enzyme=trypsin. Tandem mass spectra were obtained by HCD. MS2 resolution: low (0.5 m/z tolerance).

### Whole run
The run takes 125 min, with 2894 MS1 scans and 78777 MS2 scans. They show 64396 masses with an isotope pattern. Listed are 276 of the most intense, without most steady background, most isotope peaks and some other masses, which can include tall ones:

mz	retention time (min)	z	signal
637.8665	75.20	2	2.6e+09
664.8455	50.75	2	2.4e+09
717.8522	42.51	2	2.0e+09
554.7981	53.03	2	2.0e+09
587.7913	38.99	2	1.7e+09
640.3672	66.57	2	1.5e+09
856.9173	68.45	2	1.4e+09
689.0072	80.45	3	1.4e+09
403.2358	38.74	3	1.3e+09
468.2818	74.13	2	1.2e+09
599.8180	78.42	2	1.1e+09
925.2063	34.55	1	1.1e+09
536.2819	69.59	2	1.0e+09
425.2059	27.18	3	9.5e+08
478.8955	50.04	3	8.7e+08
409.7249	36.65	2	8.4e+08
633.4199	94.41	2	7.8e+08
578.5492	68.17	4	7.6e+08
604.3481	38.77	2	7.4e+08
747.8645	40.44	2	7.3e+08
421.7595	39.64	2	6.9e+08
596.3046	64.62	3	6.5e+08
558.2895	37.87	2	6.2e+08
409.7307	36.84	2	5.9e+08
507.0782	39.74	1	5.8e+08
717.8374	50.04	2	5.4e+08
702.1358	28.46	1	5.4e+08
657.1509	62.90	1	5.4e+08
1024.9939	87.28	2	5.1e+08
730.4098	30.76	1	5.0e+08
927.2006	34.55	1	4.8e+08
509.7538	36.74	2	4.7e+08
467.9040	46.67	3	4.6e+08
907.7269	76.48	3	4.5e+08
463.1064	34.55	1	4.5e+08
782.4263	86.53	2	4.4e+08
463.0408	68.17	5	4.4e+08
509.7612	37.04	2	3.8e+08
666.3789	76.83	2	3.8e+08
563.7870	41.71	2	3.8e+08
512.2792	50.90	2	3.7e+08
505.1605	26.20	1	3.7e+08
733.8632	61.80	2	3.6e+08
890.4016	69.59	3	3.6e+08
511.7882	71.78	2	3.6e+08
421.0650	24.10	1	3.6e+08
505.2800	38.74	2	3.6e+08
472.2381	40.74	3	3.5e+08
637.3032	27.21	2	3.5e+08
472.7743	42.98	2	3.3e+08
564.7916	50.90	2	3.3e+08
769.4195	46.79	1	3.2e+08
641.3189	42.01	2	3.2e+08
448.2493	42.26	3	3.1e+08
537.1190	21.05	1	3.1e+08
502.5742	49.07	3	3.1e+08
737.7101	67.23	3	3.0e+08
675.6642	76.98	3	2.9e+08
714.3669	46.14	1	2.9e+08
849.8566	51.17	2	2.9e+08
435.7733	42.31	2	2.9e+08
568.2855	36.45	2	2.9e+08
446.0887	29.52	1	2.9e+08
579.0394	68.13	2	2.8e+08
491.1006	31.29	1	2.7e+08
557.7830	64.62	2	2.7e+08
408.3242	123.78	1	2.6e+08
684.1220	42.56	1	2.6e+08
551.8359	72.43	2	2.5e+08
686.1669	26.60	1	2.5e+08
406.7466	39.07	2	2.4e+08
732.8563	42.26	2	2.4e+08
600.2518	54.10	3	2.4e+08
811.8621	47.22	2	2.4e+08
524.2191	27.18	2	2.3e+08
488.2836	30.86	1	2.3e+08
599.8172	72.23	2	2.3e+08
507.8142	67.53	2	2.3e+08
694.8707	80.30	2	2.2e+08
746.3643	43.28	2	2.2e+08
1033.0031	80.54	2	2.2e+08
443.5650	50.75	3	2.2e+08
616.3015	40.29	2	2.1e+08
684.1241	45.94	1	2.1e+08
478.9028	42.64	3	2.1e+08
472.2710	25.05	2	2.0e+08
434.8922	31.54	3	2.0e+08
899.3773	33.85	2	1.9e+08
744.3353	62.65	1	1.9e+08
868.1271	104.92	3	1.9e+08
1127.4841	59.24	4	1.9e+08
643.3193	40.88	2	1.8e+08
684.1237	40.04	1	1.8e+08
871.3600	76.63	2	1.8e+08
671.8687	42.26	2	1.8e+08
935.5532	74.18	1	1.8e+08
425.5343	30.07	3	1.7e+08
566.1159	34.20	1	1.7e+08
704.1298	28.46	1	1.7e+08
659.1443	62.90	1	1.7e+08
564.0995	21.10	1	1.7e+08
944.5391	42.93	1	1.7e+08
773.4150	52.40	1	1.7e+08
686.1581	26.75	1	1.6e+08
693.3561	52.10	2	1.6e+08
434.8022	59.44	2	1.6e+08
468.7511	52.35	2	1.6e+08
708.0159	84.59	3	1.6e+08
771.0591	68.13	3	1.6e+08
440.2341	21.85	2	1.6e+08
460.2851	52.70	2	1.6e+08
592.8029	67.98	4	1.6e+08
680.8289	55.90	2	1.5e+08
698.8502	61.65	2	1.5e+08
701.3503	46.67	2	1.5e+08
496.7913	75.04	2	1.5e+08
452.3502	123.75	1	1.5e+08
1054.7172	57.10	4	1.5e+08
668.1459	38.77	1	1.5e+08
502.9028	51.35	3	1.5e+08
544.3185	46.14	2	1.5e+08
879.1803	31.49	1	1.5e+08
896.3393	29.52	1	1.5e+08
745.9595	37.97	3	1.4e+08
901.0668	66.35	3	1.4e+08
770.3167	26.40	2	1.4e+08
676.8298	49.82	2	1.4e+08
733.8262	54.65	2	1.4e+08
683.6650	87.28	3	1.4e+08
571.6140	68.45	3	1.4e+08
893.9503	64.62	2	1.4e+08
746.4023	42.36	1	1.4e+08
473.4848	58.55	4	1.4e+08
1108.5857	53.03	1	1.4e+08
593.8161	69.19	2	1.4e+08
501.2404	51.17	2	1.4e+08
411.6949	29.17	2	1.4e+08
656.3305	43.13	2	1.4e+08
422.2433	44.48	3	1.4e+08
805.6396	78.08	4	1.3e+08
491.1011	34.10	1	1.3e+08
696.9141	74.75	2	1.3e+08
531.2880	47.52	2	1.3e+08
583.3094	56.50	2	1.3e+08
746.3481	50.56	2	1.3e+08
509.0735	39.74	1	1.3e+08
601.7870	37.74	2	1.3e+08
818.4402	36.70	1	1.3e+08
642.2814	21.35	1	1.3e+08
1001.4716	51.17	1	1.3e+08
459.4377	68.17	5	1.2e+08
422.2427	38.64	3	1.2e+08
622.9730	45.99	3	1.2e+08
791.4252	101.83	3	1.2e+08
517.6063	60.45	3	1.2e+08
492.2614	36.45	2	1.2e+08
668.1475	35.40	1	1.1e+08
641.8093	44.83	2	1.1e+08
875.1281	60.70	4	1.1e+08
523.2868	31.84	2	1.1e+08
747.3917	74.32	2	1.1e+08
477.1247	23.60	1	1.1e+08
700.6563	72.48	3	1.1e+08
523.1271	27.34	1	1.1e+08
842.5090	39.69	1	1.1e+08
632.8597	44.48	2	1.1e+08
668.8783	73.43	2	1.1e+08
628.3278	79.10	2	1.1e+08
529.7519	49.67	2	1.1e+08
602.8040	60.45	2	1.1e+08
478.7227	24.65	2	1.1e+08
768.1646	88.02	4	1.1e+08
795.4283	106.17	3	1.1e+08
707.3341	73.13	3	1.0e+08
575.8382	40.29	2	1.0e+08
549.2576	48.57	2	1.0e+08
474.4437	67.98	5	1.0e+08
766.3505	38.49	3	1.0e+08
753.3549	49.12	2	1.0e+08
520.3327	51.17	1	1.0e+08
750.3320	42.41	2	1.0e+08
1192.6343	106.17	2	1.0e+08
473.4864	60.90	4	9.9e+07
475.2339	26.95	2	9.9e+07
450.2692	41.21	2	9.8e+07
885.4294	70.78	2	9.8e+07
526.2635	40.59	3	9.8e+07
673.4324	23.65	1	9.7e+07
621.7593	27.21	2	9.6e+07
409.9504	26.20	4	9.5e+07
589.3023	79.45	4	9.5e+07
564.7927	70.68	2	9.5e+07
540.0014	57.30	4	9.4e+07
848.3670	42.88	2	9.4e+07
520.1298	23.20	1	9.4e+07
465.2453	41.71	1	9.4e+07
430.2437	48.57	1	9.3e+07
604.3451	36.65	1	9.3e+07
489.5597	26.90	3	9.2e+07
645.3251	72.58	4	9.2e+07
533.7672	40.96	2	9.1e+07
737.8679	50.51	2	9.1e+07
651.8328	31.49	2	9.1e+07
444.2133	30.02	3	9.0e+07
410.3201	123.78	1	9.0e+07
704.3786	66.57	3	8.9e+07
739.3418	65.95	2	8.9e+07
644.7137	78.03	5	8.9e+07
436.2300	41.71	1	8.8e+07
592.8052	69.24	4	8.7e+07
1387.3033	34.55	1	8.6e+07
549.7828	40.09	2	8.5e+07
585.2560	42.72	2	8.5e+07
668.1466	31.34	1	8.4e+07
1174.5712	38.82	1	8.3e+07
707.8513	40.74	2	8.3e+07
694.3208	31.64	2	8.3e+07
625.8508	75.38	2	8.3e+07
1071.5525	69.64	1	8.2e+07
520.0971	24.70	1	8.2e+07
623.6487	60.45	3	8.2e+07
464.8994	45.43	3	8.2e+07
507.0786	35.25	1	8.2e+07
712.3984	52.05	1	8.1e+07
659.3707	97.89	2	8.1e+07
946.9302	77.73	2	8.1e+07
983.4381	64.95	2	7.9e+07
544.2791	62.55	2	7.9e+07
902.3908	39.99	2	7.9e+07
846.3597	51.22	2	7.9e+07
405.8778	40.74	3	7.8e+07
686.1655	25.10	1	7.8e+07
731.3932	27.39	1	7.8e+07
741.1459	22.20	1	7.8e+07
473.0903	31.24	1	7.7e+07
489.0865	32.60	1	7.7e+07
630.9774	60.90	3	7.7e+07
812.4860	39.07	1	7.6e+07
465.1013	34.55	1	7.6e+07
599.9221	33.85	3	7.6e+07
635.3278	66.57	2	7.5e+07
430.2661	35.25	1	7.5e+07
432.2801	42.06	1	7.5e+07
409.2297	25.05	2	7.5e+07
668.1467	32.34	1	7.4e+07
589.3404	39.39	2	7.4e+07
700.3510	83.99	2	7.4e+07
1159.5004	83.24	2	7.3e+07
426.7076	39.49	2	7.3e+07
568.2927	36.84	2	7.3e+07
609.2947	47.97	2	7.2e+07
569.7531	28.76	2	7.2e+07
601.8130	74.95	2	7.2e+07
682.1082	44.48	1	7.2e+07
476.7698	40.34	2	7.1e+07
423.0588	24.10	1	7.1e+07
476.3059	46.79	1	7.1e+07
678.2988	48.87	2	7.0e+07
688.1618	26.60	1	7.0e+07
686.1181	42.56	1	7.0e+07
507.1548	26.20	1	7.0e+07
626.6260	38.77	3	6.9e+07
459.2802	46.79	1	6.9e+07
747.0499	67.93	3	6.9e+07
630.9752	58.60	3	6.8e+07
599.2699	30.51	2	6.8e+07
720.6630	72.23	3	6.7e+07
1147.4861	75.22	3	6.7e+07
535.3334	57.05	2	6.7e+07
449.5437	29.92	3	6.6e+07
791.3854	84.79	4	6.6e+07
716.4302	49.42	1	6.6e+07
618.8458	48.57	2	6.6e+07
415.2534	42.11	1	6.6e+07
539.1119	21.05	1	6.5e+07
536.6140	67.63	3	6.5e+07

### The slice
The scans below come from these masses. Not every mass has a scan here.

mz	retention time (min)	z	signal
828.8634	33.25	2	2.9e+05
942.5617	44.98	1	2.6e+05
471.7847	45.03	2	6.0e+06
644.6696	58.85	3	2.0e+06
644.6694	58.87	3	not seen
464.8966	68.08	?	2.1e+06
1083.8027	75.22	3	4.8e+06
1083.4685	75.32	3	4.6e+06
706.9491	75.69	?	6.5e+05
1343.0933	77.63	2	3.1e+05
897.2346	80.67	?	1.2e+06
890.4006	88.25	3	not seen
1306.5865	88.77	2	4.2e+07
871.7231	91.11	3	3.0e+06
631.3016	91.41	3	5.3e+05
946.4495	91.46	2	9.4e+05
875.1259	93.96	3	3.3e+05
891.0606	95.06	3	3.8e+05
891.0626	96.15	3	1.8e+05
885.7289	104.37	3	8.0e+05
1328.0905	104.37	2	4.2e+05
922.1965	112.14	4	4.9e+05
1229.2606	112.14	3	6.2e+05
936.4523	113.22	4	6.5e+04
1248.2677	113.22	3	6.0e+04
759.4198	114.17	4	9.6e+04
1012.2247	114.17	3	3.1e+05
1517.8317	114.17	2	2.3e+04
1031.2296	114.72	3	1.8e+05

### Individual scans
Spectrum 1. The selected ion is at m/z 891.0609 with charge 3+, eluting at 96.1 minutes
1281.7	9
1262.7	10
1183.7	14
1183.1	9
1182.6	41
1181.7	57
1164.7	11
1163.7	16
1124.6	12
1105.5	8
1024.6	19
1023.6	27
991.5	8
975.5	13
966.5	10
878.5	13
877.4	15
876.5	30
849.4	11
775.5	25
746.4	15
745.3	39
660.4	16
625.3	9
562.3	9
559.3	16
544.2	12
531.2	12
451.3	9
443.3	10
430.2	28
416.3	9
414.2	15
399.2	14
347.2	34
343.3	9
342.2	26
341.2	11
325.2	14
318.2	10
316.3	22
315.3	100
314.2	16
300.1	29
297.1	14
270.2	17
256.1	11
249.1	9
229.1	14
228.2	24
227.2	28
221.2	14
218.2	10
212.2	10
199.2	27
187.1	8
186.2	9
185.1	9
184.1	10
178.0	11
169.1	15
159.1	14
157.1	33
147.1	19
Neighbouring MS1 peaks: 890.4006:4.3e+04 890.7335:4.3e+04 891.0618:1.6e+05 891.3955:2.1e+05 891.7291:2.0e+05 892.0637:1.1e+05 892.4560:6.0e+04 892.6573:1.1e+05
ID: [Carbamyl]-LLNNWDVC[Carbamidomethyl]ADM[Oxidation]VGTFTDTEDPAK (low, 45%)
Assignments:
y(3) 315.3
y(11) 1181.7
y(11) iso1 1182.6
b(1) 157.1
y(8) 876.5
y(4) 430.2
y(9) 1023.6
y(7) 775.5
y(9) iso1 1024.6
y(1) 147.1
b(2) 270.2
y(6) 660.4
y(5) 559.3
y(8) iso1 877.4
immonium W 159.1
y(10) 1124.6
y(2) 218.2

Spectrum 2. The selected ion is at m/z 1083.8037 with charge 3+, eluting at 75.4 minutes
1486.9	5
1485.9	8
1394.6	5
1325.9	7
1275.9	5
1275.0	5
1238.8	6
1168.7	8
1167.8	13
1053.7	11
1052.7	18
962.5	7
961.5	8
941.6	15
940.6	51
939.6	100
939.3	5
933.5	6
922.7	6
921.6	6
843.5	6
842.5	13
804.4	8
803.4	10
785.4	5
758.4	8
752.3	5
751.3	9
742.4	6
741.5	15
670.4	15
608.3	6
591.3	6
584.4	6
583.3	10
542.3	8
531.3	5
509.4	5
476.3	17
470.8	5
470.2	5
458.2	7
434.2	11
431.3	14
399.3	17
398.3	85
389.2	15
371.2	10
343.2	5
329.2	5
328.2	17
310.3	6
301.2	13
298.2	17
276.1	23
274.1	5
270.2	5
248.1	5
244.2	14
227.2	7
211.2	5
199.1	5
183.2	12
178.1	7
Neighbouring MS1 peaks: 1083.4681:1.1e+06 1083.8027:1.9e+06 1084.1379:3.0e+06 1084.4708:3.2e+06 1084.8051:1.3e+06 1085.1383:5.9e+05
ID: DC[Carbamidomethyl]LSPETPFGEC[Carbamidomethyl]C[Carbamidomethyl]PIC[Carbamidomethyl]SADLPTASGQPGPK at M+1 (fairly high, 90%)
Assignments:
y(10) 939.6
y(4) 398.3
y(10) iso1 940.6
b(2) 276.1
y(11) 1052.7
b(4) 476.3
y(4) iso1 399.3
y(8) 741.5
y(7) 670.4
b(3) 389.2
y(2) 244.2
y(12) 1167.8
y(9) 842.5
y(3) 301.2
y(11) iso1 1053.7
y(6) 583.3
b(3)-H2O 371.2
b(7) 803.4
y(15) 1485.9
y(12) iso1 1168.7
b(4)-H2O 458.2
y(14) 1325.9
y(2)-NH3 227.2
y(8) iso1 742.4
y(10)-H2O 921.6
y(13) 1238.8
y(9) iso1 843.5
y(15) iso1 1486.9
a(2) 248.1
y(5)-NH3 509.4
y(10)++ 470.2
b(7)-H2O 785.4

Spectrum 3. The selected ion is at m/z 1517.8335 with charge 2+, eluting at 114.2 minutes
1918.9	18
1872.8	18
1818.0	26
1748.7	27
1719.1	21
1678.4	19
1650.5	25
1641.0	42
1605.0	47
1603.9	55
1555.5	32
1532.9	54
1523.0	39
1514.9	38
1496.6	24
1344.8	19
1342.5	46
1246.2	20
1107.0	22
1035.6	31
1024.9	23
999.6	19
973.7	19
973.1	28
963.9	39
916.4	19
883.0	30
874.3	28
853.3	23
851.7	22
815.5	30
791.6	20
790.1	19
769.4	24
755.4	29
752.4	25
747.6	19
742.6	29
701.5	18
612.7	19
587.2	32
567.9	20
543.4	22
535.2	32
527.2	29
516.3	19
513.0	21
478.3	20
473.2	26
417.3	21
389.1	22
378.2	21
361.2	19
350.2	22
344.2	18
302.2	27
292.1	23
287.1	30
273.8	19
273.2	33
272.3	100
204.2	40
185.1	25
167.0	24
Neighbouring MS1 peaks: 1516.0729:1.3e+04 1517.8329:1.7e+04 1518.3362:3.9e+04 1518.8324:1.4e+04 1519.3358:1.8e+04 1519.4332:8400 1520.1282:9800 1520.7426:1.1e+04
ID: IALFGATGNTGLTTLAQAVQAGYEVTVLVR (fairly high, 90%)
Assignments:
y(15) 1603.9
y(14) 1532.9
y(15) iso1 1605.0
y(14)-H2O 1514.9
y(9) 1035.6
y(7) 815.5
y(17) 1818.0
b(2) 185.1
a(4) 417.3

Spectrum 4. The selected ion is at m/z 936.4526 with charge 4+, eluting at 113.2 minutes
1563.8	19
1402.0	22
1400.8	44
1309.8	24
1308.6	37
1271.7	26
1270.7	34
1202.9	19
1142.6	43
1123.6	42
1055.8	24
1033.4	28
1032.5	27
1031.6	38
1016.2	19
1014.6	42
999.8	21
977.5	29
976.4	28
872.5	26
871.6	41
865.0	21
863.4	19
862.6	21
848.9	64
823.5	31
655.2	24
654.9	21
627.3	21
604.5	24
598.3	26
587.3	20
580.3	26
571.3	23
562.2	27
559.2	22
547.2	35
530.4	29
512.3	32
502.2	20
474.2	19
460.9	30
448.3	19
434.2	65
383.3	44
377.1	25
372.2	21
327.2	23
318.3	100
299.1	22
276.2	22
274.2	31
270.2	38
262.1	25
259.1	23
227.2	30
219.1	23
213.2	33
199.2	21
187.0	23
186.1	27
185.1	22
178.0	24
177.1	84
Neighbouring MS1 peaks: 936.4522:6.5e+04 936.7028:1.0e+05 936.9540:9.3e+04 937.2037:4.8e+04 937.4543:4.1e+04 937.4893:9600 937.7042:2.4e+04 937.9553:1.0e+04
ID: [Carbamidomethyl]-FNDLGEENFQGLVLIAFSQYLQQC[Carbamidomethyl]PFDEHVK (low, 60%); or FND[Carbamidomethyl]LGEENFQGLVLIAFSQYLQQC[Carbamidomethyl]PFDEHVK (very low, 10%)
Positional isomers that this scan does not fully resolve.
Assignments for the leading candidate:
a(1) 177.1
b(3) 434.2
y(3) 383.3
y(11) 1400.8
y(29)+++ 1142.6
b(9) 1123.6
y(7) 871.6
y(8) 1031.6
b(11) 1308.6
b(4) 547.2
y(4) 512.3
b(4)++ 274.2
b(4)-NH3 530.4
b(8) 976.4
y(8) iso1 1032.5
y(9)++ 580.3
y(7) iso1 872.5
b(5) 604.5
y(17)++ 1055.8
b(11) iso1 1309.8
y(11) iso1 1402.0
b(15)-H2O++ 865.0
y(5) 627.3
b(7) 862.6
b(5)-NH3 587.3
y(12) 1563.8

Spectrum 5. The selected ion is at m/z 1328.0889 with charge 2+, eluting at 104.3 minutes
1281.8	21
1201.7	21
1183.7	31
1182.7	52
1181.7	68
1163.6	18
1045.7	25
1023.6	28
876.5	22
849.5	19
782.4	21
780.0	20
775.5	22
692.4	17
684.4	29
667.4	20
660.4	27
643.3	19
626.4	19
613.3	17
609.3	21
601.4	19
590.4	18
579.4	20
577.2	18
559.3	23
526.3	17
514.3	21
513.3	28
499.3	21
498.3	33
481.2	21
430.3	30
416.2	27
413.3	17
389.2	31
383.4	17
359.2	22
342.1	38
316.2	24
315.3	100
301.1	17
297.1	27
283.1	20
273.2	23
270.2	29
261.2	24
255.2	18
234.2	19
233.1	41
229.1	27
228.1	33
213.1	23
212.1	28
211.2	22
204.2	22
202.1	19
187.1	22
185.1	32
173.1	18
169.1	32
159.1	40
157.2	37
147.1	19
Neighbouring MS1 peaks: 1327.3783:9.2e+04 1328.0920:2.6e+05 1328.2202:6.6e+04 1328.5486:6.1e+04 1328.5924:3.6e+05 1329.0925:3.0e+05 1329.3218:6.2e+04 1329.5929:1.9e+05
ID: [Carbamyl]-LLNNWDVC[Carbamidomethyl]ADMVGTFTDTEDPAK (fairly high, 85%)
Assignments:
y(3) 315.3
y(11) 1181.7
y(11) iso1 1182.7
immonium W 159.1
b(1) 157.2
b(4) 498.3
y(4) 430.3
b(5) 684.4
b(2) 270.2
y(9) 1023.6
y(6) 660.4
y(5) 559.3
y(8) 876.5
y(7) 775.5
b(4)-NH3 481.2
b(6)-NH3 782.4
b(5)-NH3 667.4
y(1) 147.1
y(6)-NH3 643.3
y(11)-H2O 1163.6
y(4)-NH3 413.3

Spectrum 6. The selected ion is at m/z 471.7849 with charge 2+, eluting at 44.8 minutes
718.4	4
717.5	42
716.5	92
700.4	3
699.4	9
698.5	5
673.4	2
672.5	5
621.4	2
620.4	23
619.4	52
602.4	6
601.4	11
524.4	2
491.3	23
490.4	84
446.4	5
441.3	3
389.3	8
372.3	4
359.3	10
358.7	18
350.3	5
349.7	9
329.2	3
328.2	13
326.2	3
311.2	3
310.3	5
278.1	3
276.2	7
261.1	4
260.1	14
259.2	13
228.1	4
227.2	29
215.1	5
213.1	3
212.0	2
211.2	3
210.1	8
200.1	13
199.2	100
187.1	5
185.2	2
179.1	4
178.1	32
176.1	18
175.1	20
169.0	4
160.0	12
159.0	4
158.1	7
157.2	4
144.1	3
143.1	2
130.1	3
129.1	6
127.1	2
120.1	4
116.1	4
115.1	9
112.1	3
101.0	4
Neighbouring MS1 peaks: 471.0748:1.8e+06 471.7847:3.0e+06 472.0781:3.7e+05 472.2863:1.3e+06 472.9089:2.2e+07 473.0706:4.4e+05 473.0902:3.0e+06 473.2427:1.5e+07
ID: LIPETLTR (high, 99%)
Assignments:
a(2) 199.2
y(6) 716.5
y(4) 490.4
y(5) 619.4
y(6) iso1 717.5
b(2) 227.2
y(4) iso1 491.3
y(5) iso1 620.4
y(1) 175.1
y(6)++ 358.7
y(2)-NH3 259.2
y(5)-H2O 601.4
y(6)-NH3 699.4
y(6)-H2O++ 349.7
y(3) 389.3
y(2) 276.2
y(1)-NH3 158.1
y(6)-H2O 698.5
y(1)-H2O 157.2
y(3)-NH3 372.3
y(6)-NH3 iso1 700.4

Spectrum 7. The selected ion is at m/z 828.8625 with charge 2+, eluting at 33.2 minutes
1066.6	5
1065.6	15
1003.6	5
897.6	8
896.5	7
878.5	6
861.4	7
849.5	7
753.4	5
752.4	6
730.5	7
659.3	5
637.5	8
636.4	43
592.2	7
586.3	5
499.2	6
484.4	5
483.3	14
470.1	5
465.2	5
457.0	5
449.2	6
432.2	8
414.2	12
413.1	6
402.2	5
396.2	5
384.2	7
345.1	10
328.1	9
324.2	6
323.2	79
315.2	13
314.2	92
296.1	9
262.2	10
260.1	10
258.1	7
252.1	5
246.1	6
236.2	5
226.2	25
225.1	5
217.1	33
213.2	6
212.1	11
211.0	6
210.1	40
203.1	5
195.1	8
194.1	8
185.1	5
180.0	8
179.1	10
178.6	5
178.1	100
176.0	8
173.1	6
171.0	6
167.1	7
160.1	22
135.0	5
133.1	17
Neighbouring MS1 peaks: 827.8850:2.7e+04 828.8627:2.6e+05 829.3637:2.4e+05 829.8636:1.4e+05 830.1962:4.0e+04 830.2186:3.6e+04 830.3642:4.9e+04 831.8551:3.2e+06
ID: C[Carbamidomethyl]PSSC[Carbamidomethyl]PATC[Carbamidomethyl]PPKPPT (high, 99%)
Assignments:
y(3) 314.2
y(6) 636.4
y(2) 217.1
a(1) 133.1
y(10) 1065.6
b(4)-H2O 414.2
b(3) 345.1
y(6) iso1 637.5
b(4) 432.2
y(8) 897.6
b(5) 592.2
b(2) 258.1
b(8) 861.4
y(8)++ 449.2
y(10) iso1 1066.6

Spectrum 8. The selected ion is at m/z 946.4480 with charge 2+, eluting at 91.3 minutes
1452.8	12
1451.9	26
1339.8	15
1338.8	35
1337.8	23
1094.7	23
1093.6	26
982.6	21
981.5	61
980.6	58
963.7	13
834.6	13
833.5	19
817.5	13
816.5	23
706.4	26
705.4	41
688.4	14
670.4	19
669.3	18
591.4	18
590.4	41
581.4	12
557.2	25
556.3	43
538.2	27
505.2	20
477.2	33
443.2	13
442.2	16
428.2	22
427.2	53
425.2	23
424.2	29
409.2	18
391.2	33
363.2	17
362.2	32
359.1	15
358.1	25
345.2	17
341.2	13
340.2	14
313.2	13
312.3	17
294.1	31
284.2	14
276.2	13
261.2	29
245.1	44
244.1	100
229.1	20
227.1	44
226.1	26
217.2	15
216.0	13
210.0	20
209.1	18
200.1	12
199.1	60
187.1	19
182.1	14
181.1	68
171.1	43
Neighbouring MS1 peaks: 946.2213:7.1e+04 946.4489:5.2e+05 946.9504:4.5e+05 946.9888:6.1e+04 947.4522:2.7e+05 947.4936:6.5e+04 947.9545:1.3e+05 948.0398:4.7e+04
ID: DQPTIDEIFQDLDTNK (high, 99%)
Assignments:
b(2) 244.1
y(8) 980.6
b(2)-NH3 227.1
y(6) 705.4
y(5) 590.4
y(4) 477.2
y(3) 362.2
b(4)-H2O 424.2
y(2) 261.2
b(5)-NH3 538.2
b(2)-H2O 226.1
y(9) 1093.6
y(11) 1337.8
y(7) 833.5
b(6) 670.4
y(11)++ 669.3
y(5) iso1 591.4
y(3)-NH3 345.2
b(4) 442.2
y(6)-NH3 688.4
b(3) 341.2
y(7) iso1 834.6

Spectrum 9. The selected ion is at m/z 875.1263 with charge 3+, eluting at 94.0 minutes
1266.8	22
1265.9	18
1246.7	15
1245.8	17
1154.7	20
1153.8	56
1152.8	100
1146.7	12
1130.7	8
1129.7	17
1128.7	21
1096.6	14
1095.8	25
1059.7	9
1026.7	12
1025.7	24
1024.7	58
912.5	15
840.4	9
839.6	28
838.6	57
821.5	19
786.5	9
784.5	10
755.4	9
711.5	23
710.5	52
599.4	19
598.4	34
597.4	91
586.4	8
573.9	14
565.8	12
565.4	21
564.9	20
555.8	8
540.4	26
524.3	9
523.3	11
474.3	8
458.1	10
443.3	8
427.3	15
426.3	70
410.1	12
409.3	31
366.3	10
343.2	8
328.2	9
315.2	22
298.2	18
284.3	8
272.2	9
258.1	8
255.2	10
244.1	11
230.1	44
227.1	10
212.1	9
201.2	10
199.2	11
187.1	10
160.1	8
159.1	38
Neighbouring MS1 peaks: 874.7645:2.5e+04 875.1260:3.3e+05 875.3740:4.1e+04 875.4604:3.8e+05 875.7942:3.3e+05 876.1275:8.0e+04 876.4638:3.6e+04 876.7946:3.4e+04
ID: DNLDKPTQFSVLLGAWQLGNPGPR (high, 99%)
Assignments:
y(11) 1152.8
y(6) 597.4
y(4) 426.3
y(9) 1024.7
y(8) 838.6
y(11) iso1 1153.8
y(7) 710.5
b(2) 230.1
immonium W 159.1
y(6) iso1 598.4
y(4)-NH3 409.3
y(8) iso1 839.6
y(5) 540.4
y(10) 1095.8
y(9) iso1 1025.7
y(7) iso1 711.5
a(3) 315.2
b(10)-H2O 1128.7
y(8)-NH3 821.5
y(12) 1265.9
b(11) 1245.8
b(11) iso1 1246.7
b(8) 912.5
y(4) iso1 427.3
b(10)++ 573.9
y(10) iso1 1096.6
b(10) 1146.7
y(5)-NH3 523.3
b(4) 458.1
b(7) 784.5
y(2) 272.2
b(2)-H2O 212.1
b(9) 1059.7
b(3) 343.2
b(5) 586.4

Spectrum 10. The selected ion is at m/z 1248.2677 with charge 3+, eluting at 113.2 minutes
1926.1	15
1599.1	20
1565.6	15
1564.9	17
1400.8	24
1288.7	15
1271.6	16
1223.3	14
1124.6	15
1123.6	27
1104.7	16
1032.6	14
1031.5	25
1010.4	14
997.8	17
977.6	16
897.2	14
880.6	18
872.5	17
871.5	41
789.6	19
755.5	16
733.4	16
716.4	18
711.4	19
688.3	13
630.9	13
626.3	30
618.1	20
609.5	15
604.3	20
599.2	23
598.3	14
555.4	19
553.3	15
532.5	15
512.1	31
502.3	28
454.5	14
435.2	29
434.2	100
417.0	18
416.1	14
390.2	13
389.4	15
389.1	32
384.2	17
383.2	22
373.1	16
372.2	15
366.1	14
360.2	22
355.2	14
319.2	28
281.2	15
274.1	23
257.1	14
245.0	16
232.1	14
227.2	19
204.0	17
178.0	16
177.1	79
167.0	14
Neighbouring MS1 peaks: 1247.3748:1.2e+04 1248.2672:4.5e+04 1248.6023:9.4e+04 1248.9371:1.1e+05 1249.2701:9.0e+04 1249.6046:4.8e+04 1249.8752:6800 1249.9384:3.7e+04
ID: [Carbamidomethyl]-FNDLGEENFQGLVLIAFSQYLQQC[Carbamidomethyl]PFDEHVK (very low, 35%)
Assignments:
b(3) 434.2
a(1) 177.1
y(7) 871.5
y(4) 512.1
b(10)++ 626.3
b(3) iso1 435.2
b(2) 319.2
b(9) 1123.6
y(8) 1031.5
y(11) 1400.8
y(3) 383.2
b(5) 604.3
y(27)++ 1599.1
b(12)++ 711.4
b(6)-NH3 716.4
y(7) iso1 872.5
b(6) 733.4
b(9) iso1 1124.6
y(8) iso1 1032.6
b(3)-H2O 416.1

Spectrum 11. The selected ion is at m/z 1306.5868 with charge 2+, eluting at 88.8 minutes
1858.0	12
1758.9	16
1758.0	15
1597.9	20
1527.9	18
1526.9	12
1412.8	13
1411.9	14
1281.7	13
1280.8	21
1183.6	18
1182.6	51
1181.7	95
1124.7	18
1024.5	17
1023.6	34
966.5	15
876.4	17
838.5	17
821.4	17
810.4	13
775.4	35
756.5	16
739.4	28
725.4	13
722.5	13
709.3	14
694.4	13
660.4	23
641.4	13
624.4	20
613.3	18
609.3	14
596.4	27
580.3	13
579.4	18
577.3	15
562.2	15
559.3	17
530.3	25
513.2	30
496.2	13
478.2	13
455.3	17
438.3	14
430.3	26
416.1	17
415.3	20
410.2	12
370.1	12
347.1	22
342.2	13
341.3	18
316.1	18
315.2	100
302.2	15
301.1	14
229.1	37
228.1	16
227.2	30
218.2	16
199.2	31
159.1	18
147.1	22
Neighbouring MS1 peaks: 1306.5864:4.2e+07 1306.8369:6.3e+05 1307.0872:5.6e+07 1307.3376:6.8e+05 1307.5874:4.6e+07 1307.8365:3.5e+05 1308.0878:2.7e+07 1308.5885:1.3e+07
Against scan 5, this peptide measures about 43.00 Da lighter. The peaks in common include that scan's y(3), y(4), y(5), y(6), y(7), y(8), y(9) and y(11). Moved by the same mass: that scan's b(2) to 227.2, b(4) to 455.3, b(5) to 641.4.
ID: LLNNWDVC[Carbamidomethyl]ADMVGTFTDTEDPAK (high, 99%)
Assignments:
y(3) 315.2
y(11) 1181.7
y(11) iso1 1182.6
y(7) 775.4
y(9) 1023.6
a(2) 199.2
b(2) 227.2
b(6)-NH3 739.4
y(4) 430.3
y(6) 660.4
y(1) 147.1
y(12) 1280.8
y(15) 1597.9
b(5)-NH3 624.4
b(3) 341.3
y(10) 1124.7
a(5) 613.3
immonium W 159.1
b(7)-NH3 838.5
y(9) iso1 1024.5
b(4) 455.3
y(5) 559.3
y(8) 876.4
b(6) 756.5
y(2) 218.2
y(16) iso1 1758.9
y(16) 1758.0
b(4)-NH3 438.3
y(13) 1411.9
b(5) 641.4
y(13) iso1 1412.8
y(12) iso1 1281.7
y(14) 1526.9

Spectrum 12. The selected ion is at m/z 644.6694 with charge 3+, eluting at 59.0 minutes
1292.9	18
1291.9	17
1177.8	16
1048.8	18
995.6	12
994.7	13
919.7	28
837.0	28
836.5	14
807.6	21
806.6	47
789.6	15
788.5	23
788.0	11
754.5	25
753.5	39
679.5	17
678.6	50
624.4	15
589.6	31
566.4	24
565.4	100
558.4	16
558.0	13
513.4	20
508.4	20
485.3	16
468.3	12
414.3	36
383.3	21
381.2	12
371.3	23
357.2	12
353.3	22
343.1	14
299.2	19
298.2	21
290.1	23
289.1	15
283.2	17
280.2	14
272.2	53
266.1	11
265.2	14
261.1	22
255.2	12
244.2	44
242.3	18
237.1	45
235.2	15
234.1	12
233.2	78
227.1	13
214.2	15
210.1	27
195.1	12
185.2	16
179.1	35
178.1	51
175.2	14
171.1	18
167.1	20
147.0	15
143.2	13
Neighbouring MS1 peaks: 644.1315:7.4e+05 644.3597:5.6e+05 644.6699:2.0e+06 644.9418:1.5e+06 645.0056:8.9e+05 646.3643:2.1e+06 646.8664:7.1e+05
ID: PYPPSVNEEIQIGHVPR (high, 99%)
Assignments:
y(5) 565.4
a(2) 233.2
y(2) 272.2
y(6) 678.6
y(7) 806.6
y(10)++ 589.6
y(8) 919.7
y(5) iso1 566.4
y(3) 371.3
b(2) 261.1
y(3)-H2O 353.3
y(7) iso1 807.6
y(4) 508.4
y(9) 1048.8
y(6) iso1 679.5
y(5)++ 283.2
y(11) 1291.9
y(15)+++ 558.4
y(10) 1177.8
y(15)++ 836.5
y(1) 175.2
y(14)++ 788.0

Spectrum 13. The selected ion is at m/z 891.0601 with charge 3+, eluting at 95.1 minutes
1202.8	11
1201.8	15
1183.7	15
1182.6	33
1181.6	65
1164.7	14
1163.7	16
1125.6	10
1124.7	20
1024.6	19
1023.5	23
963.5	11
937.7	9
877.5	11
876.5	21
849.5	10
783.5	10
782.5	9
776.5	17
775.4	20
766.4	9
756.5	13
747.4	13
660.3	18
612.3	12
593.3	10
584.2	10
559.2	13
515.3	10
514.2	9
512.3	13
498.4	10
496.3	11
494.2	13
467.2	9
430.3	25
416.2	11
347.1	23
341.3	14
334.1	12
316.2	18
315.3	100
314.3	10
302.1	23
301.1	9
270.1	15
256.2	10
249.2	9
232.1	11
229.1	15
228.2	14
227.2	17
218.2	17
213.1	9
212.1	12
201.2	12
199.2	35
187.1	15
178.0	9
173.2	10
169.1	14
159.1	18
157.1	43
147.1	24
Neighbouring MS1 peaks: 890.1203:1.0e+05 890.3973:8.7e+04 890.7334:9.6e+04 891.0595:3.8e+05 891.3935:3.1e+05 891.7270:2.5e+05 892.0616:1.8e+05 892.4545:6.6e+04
Relative to scan 5, this peptide measures about 16.00 Da heavier. Recurring here: that scan's y(3), y(4), y(5), y(6), y(7), y(8), y(9) and y(11).
ID: [Carbamyl]-LLNNWDVC[Carbamidomethyl]ADM[Oxidation]VGTFTDTEDPAK (medium, 75%)
Assignments:
y(3) 315.3
y(11) 1181.6
b(1) 157.1
y(11) iso1 1182.6
y(4) 430.3
y(1) 147.1
y(9) 1023.5
y(8) 876.5
y(7) 775.4
y(10) 1124.7
y(9) iso1 1024.6
y(6) 660.3
immonium W 159.1
y(2) 218.2
b(2) 270.1
y(21)++ 1201.8
y(9)++ 512.3
y(5) 559.2
y(2)-NH3 201.2
y(8) iso1 877.5
b(4) 498.4
y(10) iso1 1125.6

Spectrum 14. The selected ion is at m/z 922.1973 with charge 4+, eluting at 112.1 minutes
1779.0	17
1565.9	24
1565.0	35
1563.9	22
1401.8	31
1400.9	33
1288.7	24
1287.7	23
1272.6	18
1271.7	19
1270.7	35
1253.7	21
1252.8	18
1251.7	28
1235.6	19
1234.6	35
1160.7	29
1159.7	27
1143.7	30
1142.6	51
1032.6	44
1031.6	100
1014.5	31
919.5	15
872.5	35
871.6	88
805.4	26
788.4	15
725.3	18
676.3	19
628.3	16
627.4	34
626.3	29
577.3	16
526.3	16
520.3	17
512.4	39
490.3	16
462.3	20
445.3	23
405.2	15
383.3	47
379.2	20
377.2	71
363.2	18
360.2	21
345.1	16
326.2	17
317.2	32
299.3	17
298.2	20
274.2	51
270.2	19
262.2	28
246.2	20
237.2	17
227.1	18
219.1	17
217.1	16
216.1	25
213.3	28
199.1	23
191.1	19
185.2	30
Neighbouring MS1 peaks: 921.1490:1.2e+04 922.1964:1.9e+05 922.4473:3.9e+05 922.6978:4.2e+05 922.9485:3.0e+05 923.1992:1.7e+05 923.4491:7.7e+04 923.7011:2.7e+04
ID: FNDLGEENFQGLVLIAFSQYLQQC[Carbamidomethyl]PFDEHVK (high, 99%)
Assignments:
y(8) 1031.6
y(7) 871.6
b(3) 377.2
y(29)+++ or y(9)-NH3 1142.6
b(5)++ 274.2
y(3) 383.3
y(8) iso1 1032.6
y(4) 512.4
y(7) iso1 872.5
y(5) 627.4
y(11) 1400.9
y(11) iso1 1401.8
y(8)-NH3 1014.5
b(2) 262.2
b(11) 1251.7
y(9) 1159.7
b(7) 805.4
y(10) 1287.7
y(12) 1563.9
b(3)-NH3 360.2
y(2) 246.2
a(4) 462.3
b(6) 676.3
b(11) iso1 1252.8
y(14) 1779.0
y(5) iso1 628.3
b(4) 490.3
b(7)-NH3 788.4
b(8) 919.5

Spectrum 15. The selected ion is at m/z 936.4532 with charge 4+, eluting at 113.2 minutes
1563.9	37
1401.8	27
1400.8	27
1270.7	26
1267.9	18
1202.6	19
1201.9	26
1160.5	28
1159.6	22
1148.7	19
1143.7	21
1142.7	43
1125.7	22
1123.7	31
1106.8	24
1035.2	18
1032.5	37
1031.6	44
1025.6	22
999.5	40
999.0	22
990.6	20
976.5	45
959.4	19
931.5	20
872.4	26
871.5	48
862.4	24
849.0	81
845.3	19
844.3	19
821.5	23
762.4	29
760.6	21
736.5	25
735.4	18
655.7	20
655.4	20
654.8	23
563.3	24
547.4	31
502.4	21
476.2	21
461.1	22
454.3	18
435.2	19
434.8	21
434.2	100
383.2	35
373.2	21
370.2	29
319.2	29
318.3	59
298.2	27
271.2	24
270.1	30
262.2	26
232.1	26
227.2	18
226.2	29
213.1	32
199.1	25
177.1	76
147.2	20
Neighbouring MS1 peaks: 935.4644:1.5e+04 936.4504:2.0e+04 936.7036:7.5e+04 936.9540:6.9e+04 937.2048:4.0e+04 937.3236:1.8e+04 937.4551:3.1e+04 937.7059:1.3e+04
ID: [Carbamidomethyl]-FNDLGEENFQGLVLIAFSQYLQQC[Carbamidomethyl]PFDEHVK (very low, 35%)
Assignments:
b(3) 434.2
a(1) 177.1
y(7) 871.5
b(8) 976.5
y(8) 1031.6
y(29)+++ 1142.7
y(12) 1563.9
y(3) 383.2
b(9) 1123.7
b(4) 547.4
y(11) 1400.8
y(11) iso1 1401.8
y(10)-NH3 1270.7
y(7) iso1 872.4
b(7) 862.4
y(9) 1159.6
y(1) 147.2
b(7)-H2O 844.3
b(8)-NH3 959.4

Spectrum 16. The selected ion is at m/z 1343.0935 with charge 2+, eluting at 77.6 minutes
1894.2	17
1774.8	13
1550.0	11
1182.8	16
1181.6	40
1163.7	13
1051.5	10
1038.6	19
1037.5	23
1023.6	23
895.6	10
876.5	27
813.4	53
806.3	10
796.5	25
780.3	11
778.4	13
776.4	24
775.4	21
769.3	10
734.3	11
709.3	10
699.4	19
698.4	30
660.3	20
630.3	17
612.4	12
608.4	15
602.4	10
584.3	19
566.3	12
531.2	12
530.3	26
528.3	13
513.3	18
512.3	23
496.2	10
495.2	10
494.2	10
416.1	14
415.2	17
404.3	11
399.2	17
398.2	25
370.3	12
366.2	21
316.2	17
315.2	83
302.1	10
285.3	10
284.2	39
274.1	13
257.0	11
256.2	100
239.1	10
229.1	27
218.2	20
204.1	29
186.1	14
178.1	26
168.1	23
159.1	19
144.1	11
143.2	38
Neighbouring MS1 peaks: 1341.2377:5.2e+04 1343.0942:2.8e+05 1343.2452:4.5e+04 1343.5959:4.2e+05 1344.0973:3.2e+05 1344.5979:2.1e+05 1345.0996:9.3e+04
Against scan 11, the neutral mass is about 73.01 Da heavier. The peaks in common include scan 11's y(2), y(3), y(6), y(7), y(8), y(9) and y(11).
ID: [Carbamidomethyl]-LLNNWDVC[Carbamidomethyl]ADM[Oxidation]VGTFTDTEDPAK (medium, 70%)
Assignments:
a(2) 256.2
y(3) 315.2
b(6) 813.4
y(11) 1181.6
b(2) 284.2
a(1) 143.2
b(5) 698.4
y(8) 876.5
b(6)-NH3 796.5
b(3) 398.2
b(4) 512.3
y(9) 1023.6
y(7) 775.4
y(6) 660.3
y(2) 218.2
immonium W 159.1
y(11) iso1 1182.8
a(3) 370.3
b(7)-NH3 895.6

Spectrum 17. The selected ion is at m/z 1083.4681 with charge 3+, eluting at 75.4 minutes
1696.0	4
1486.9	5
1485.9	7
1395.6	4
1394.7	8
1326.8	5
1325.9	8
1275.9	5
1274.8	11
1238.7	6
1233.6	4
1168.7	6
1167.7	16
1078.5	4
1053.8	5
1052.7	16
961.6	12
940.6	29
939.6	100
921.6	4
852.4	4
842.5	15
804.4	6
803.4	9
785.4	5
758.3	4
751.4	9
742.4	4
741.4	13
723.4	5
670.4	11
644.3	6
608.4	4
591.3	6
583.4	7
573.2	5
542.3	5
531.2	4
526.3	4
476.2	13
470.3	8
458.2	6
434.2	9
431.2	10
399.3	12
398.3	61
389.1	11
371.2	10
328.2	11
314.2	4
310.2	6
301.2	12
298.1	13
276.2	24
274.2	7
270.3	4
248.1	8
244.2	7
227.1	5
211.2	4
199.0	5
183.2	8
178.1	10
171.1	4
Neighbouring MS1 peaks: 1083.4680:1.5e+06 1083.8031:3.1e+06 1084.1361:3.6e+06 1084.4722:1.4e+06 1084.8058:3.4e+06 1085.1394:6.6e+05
ID: DC[Carbamidomethyl]LSPETPFGEC[Carbamidomethyl]C[Carbamidomethyl]PIC[Carbamidomethyl]SADLPTASGQPGPK (high, 99%)
Assignments:
y(10) 939.6
y(4) 398.3
y(10) iso1 940.6
b(2) 276.2
y(12) 1167.7
y(11) 1052.7
y(9) 842.5
b(4) 476.2
y(8) 741.4
y(3) 301.2
y(4) iso1 399.3
b(3) 389.1
y(7) 670.4
b(3)-H2O 371.2
b(7) 803.4
a(2) 248.1
y(14) 1325.9
y(10)++ 470.3
y(15) 1485.9
y(6) 583.4
y(2) 244.2
y(12) iso1 1168.7
b(4)-H2O 458.2
b(7) iso1 804.4
y(13) 1238.7
y(15) iso1 1486.9
y(8)-H2O 723.4
y(2)-NH3 227.1
b(7)-H2O 785.4
b(5) 573.2
y(11) iso1 1053.8
y(14) iso1 1326.8
y(8) iso1 742.4
y(17) 1696.0
y(10)-H2O 921.6
b(11) 1233.6
y(5) 526.3

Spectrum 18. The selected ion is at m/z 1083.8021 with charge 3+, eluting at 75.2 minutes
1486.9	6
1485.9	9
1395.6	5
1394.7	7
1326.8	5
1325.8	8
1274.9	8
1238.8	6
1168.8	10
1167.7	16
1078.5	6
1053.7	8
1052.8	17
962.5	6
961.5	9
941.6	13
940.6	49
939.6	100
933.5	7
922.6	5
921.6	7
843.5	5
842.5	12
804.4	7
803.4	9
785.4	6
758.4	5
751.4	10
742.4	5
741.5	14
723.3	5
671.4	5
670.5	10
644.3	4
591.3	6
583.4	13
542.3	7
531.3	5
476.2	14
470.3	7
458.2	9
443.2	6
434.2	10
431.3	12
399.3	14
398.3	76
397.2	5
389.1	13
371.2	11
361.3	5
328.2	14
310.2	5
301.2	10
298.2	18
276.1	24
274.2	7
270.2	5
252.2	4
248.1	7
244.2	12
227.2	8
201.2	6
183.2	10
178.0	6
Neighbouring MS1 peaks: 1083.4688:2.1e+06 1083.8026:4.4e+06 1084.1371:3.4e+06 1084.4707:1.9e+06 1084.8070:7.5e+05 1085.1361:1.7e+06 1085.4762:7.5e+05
ID: DC[Carbamidomethyl]LSPETPFGEC[Carbamidomethyl]C[Carbamidomethyl]PIC[Carbamidomethyl]SADLPTASGQPGPK at M+1 (fairly high, 85%)
Assignments:
y(10) 939.6
y(4) 398.3
y(10) iso1 940.6
b(2) 276.1
y(11) 1052.8
y(12) 1167.7
b(4) 476.2
y(8) 741.5
y(4) iso1 399.3
y(6) 583.4
b(3) 389.1
y(2) 244.2
y(9) 842.5
b(3)-H2O or y(8)++ 371.2
y(3) 301.2
y(7) 670.5
y(12) iso1 1168.8
b(4)-H2O 458.2
b(7) 803.4
y(15) 1485.9
y(2)-NH3 227.2
y(14) 1325.8
y(11) iso1 1053.7
y(10)++ 470.3
a(2) 248.1
y(10)-H2O 921.6
b(7)-H2O 785.4
y(15) iso1 1486.9
y(13) 1238.8
a(3) 361.3
y(9) iso1 843.5
y(14) iso1 1326.8
y(7) iso1 671.4
y(8) iso1 742.4

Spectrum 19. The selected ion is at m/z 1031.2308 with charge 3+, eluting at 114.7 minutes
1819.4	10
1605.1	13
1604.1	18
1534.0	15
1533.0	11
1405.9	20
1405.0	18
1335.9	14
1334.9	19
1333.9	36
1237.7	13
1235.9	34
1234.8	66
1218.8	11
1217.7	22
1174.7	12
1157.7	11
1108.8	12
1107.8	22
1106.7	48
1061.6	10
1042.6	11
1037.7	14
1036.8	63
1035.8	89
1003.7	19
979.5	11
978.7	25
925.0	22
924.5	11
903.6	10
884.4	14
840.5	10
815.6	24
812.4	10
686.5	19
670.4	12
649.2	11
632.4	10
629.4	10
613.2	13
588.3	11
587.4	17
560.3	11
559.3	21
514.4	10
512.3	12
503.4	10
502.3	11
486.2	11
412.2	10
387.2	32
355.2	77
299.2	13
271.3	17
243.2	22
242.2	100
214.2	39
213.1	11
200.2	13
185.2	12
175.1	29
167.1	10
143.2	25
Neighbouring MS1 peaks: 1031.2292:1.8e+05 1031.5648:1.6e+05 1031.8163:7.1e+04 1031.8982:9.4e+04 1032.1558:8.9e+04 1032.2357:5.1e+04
Compared with scan 3, this peptide measures about 57.02 Da heavier. Recurring here: scan 3's y(7), y(9), y(14) and y(15). Shifted by that mass: scan 3's b(2) to 242.2.
ID: [Carbamidomethyl]-IALFGATGNTGLTTLAQAVQAGYEVTVLVR (medium, 65%)
Assignments:
b(2) 242.2
y(9) 1035.8
b(3) 355.2
y(11) 1234.8
y(9) iso1 1036.8
y(10) 1106.7
a(2) 214.2
y(12) 1333.9
y(11) iso1 1235.9
y(3) 387.2
y(1) 175.1
a(1) 143.2
y(8) 978.7
y(7) 815.6
y(11)-NH3 1217.7
y(10) iso1 1107.8
b(5) 559.3
y(13) iso1 1405.9
b(10) 1003.7
y(6) 686.5
y(12) iso1 1334.9
y(15) 1604.1
y(13) 1405.0
y(5) 587.4
y(15) iso1 1605.1
y(8) iso1 979.5
b(4) 502.3
y(14) 1533.0
y(4) 486.2
b(11)-H2O 1042.6
y(11)-NH3 iso1 1218.8

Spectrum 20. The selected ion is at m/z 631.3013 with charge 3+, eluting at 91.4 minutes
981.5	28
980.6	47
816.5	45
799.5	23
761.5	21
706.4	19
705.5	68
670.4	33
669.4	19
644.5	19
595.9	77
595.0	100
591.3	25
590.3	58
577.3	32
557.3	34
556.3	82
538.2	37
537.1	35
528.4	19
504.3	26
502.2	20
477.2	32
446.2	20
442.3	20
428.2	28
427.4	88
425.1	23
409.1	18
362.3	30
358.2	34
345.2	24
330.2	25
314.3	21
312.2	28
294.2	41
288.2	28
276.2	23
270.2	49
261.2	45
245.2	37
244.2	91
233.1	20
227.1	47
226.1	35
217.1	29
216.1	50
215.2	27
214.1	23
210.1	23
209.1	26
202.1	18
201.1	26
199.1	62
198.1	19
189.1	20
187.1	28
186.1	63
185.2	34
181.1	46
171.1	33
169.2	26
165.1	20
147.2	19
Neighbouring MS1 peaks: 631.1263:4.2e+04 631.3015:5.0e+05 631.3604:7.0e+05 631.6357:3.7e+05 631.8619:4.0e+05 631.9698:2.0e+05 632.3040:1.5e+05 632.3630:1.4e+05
The same neutral mass as scan 8, at another charge and at about the same time. The peaks in common include that scan's b(6), y(2), y(3), y(4), y(5), y(6), y(8) and y(11)++.
ID: DQPTIDEIFQDLDTNK (high, 99%)
Assignments:
b(2) 244.2
y(6) 705.5
y(5) 590.3
a(2) 216.1
y(8) 980.6
y(2) 261.2
b(14)++ 816.5
b(6) 670.4
y(4) 477.2
y(3) 362.3
y(8) iso1 981.5
y(5) iso1 591.3
y(3)-NH3 345.2
b(4)-NH3 425.1
b(7) 799.5
b(4) 442.3
y(11)++ 669.4
y(1) 147.2
y(6) iso1 706.4

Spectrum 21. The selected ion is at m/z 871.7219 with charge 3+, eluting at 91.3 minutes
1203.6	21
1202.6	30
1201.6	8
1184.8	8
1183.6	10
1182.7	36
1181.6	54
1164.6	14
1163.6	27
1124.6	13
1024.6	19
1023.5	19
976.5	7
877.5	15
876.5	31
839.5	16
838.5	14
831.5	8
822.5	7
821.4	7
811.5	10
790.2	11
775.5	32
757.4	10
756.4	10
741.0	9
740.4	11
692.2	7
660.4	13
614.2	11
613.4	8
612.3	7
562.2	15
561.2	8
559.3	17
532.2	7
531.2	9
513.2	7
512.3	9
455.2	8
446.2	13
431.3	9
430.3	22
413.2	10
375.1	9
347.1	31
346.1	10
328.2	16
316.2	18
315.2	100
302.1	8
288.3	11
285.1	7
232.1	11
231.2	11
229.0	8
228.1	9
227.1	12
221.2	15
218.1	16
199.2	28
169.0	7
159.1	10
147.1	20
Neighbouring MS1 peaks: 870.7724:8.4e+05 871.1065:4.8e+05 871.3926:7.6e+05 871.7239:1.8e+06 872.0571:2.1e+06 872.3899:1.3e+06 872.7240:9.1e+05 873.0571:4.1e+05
ID: LLNN[Deamidated]WDVC[Carbamidomethyl]ADMVGTFTDTEDPAK (very low, 25%); or LLN[Deamidated]NWDVC[Carbamidomethyl]ADMVGTFTDTEDPAK (very low, 25%); or LLNNWDVC[Carbamidomethyl]ADMVGTFTDTEDPAK at M+1 (very low, 10%)
Assignments for the leading candidate:
y(3) 315.2
y(11) 1181.6
y(11) iso1 1182.7
y(7) 775.5
y(8) 876.5
b(10) 1202.6
a(2) 199.2
y(4) 430.3
b(10) iso1 1203.6
y(1) 147.1
y(9) 1023.5
y(5) 559.3
b(7)-NH3 839.5
y(2) 218.1
y(8) iso1 877.5
b(7)-H2O 838.5
y(10) 1124.6
y(6) 660.4
b(2) 227.1
b(6)-NH3 740.4
b(6) 757.4
immonium W 159.1
y(4)-NH3 413.2
y(9)++ 512.3

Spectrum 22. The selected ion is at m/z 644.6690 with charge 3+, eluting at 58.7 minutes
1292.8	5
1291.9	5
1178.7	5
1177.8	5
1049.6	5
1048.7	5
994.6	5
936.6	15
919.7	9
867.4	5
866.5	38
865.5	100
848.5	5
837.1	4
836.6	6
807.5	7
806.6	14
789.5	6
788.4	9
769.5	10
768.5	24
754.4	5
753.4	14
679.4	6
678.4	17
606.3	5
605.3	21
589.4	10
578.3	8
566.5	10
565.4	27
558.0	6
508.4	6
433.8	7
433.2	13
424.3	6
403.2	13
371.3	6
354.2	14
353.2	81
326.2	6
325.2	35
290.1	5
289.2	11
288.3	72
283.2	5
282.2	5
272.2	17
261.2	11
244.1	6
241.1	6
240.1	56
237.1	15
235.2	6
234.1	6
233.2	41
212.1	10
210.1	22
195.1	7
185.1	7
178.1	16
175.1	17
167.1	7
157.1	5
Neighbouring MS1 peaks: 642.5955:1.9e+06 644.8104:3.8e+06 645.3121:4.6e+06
Same precursor as scan 12 and at about the same time. The peaks in common include scan 12's y(6), y(7), y(8), y(9), y(10), y(10)++, y(11) and y(15)++.
ID: PYPPSVNEEIQIGHVPR (high, 98%)
Assignments:
y(3)-H2O 353.2
a(2) 233.2
y(5) 565.4
y(1) 175.1
y(2) 272.2
y(6) 678.4
y(7) 806.6
b(2) 261.2
y(10)++ 589.4
y(5) iso1 566.5
y(8) 919.7
b(8)-H2O++ 433.8
y(7) iso1 807.5
y(3) 371.3
y(6) iso1 679.4
y(15)++ 836.6
y(4) 508.4
y(1)-H2O 157.1
y(5)++ 283.2
y(10) 1177.8
y(9) 1048.7
y(10) iso1 1178.7
y(11) 1291.9

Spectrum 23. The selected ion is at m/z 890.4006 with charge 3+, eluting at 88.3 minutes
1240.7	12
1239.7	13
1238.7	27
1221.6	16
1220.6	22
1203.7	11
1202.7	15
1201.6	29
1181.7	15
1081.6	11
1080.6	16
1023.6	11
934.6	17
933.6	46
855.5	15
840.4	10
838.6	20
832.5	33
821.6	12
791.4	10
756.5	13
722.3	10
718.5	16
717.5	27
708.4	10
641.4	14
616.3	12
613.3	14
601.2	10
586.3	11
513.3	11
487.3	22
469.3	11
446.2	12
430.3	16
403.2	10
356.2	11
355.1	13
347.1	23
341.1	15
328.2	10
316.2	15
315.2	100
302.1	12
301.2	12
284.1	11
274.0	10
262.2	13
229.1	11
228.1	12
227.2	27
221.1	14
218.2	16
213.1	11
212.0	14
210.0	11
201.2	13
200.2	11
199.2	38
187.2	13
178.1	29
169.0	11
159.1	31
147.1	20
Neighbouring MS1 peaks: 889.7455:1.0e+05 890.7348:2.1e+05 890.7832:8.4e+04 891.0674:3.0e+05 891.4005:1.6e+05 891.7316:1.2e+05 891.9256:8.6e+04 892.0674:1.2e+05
Compared with scan 11, the neutral mass is about 57.02 Da heavier. The peaks in common include that scan's b(2), b(3), b(5), b(6), y(1), y(2) and y(3). Moved by the same mass: scan 11's y(4) to 487.3, y(5) to 616.3, y(6) to 717.5, y(7) to 832.5, y(8) to 933.6.
ID: LLNNWDVC[Carbamidomethyl]ADMVGTFTDTED[Carbamidomethyl]PAK (low, 50%); or LLNNWDVC[Carbamidomethyl]ADMVGTFTDTE[Carbamidomethyl]DPAK (very low, 20%)
Positional isomers that this scan does not fully resolve.
Assignments for the leading candidate:
y(3) 315.2
y(8) 933.6
a(2) 199.2
y(7) 832.5
immonium W 159.1
b(10) 1201.6
b(2) 227.2
y(11) 1238.7
y(6) 717.5
y(4) 487.3
b(7)-NH3 838.6
y(1) 147.1
y(8) iso1 934.6
y(2) 218.2
y(9) 1080.6
y(10) 1181.7
b(7) 855.5
b(10) iso1 1202.7
b(3) 341.1
b(5) 641.4
y(11) iso1 1239.7
b(6) 756.5
y(5) 616.3
y(9) iso1 1081.6
y(4)-H2O 469.3

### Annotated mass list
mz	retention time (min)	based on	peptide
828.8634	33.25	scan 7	C[Carbamidomethyl]PSSC[Carbamidomethyl]PATC[Carbamidomethyl]PPKPPT
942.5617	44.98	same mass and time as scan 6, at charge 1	LIPETLTR
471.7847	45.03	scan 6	LIPETLTR
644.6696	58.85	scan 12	PYPPSVNEEIQIGHVPR
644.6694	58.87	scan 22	PYPPSVNEEIQIGHVPR
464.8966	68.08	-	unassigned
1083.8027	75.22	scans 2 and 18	DC[Carbamidomethyl]LSPETPFGEC[Carbamidomethyl]C[Carbamidomethyl]PIC[Carbamidomethyl]SADLPTASGQPGPK at M+1
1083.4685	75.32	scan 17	DC[Carbamidomethyl]LSPETPFGEC[Carbamidomethyl]C[Carbamidomethyl]PIC[Carbamidomethyl]SADLPTASGQPGPK
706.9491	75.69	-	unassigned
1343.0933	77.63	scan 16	[Carbamidomethyl]-LLNNWDVC[Carbamidomethyl]ADM[Oxidation]VGTFTDTEDPAK (uncertain)
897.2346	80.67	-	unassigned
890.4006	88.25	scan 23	LLNNWDVC[Carbamidomethyl]ADMVGTFTDTED[Carbamidomethyl]PAK (uncertain)
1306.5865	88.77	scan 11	LLNNWDVC[Carbamidomethyl]ADMVGTFTDTEDPAK
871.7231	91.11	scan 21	LLNN[Deamidated]WDVC[Carbamidomethyl]ADMVGTFTDTEDPAK (only a guess)
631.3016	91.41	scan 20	DQPTIDEIFQDLDTNK
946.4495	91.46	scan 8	DQPTIDEIFQDLDTNK
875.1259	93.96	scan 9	DNLDKPTQFSVLLGAWQLGNPGPR
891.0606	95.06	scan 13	[Carbamyl]-LLNNWDVC[Carbamidomethyl]ADM[Oxidation]VGTFTDTEDPAK (uncertain)
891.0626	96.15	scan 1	[Carbamyl]-LLNNWDVC[Carbamidomethyl]ADM[Oxidation]VGTFTDTEDPAK (only a guess)
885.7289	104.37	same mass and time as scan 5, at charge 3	[Carbamyl]-LLNNWDVC[Carbamidomethyl]ADMVGTFTDTEDPAK
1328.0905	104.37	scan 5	[Carbamyl]-LLNNWDVC[Carbamidomethyl]ADMVGTFTDTEDPAK
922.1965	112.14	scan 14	FNDLGEENFQGLVLIAFSQYLQQC[Carbamidomethyl]PFDEHVK
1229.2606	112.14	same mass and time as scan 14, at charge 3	FNDLGEENFQGLVLIAFSQYLQQC[Carbamidomethyl]PFDEHVK
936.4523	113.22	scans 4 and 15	[Carbamidomethyl]-FNDLGEENFQGLVLIAFSQYLQQC[Carbamidomethyl]PFDEHVK (uncertain)
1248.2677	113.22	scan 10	[Carbamidomethyl]-FNDLGEENFQGLVLIAFSQYLQQC[Carbamidomethyl]PFDEHVK (only a guess)
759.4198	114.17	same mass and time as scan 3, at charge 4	IALFGATGNTGLTTLAQAVQAGYEVTVLVR
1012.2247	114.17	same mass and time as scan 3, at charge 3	IALFGATGNTGLTTLAQAVQAGYEVTVLVR
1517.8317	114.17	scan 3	IALFGATGNTGLTTLAQAVQAGYEVTVLVR
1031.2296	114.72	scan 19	[Carbamidomethyl]-IALFGATGNTGLTTLAQAVQAGYEVTVLVR (uncertain)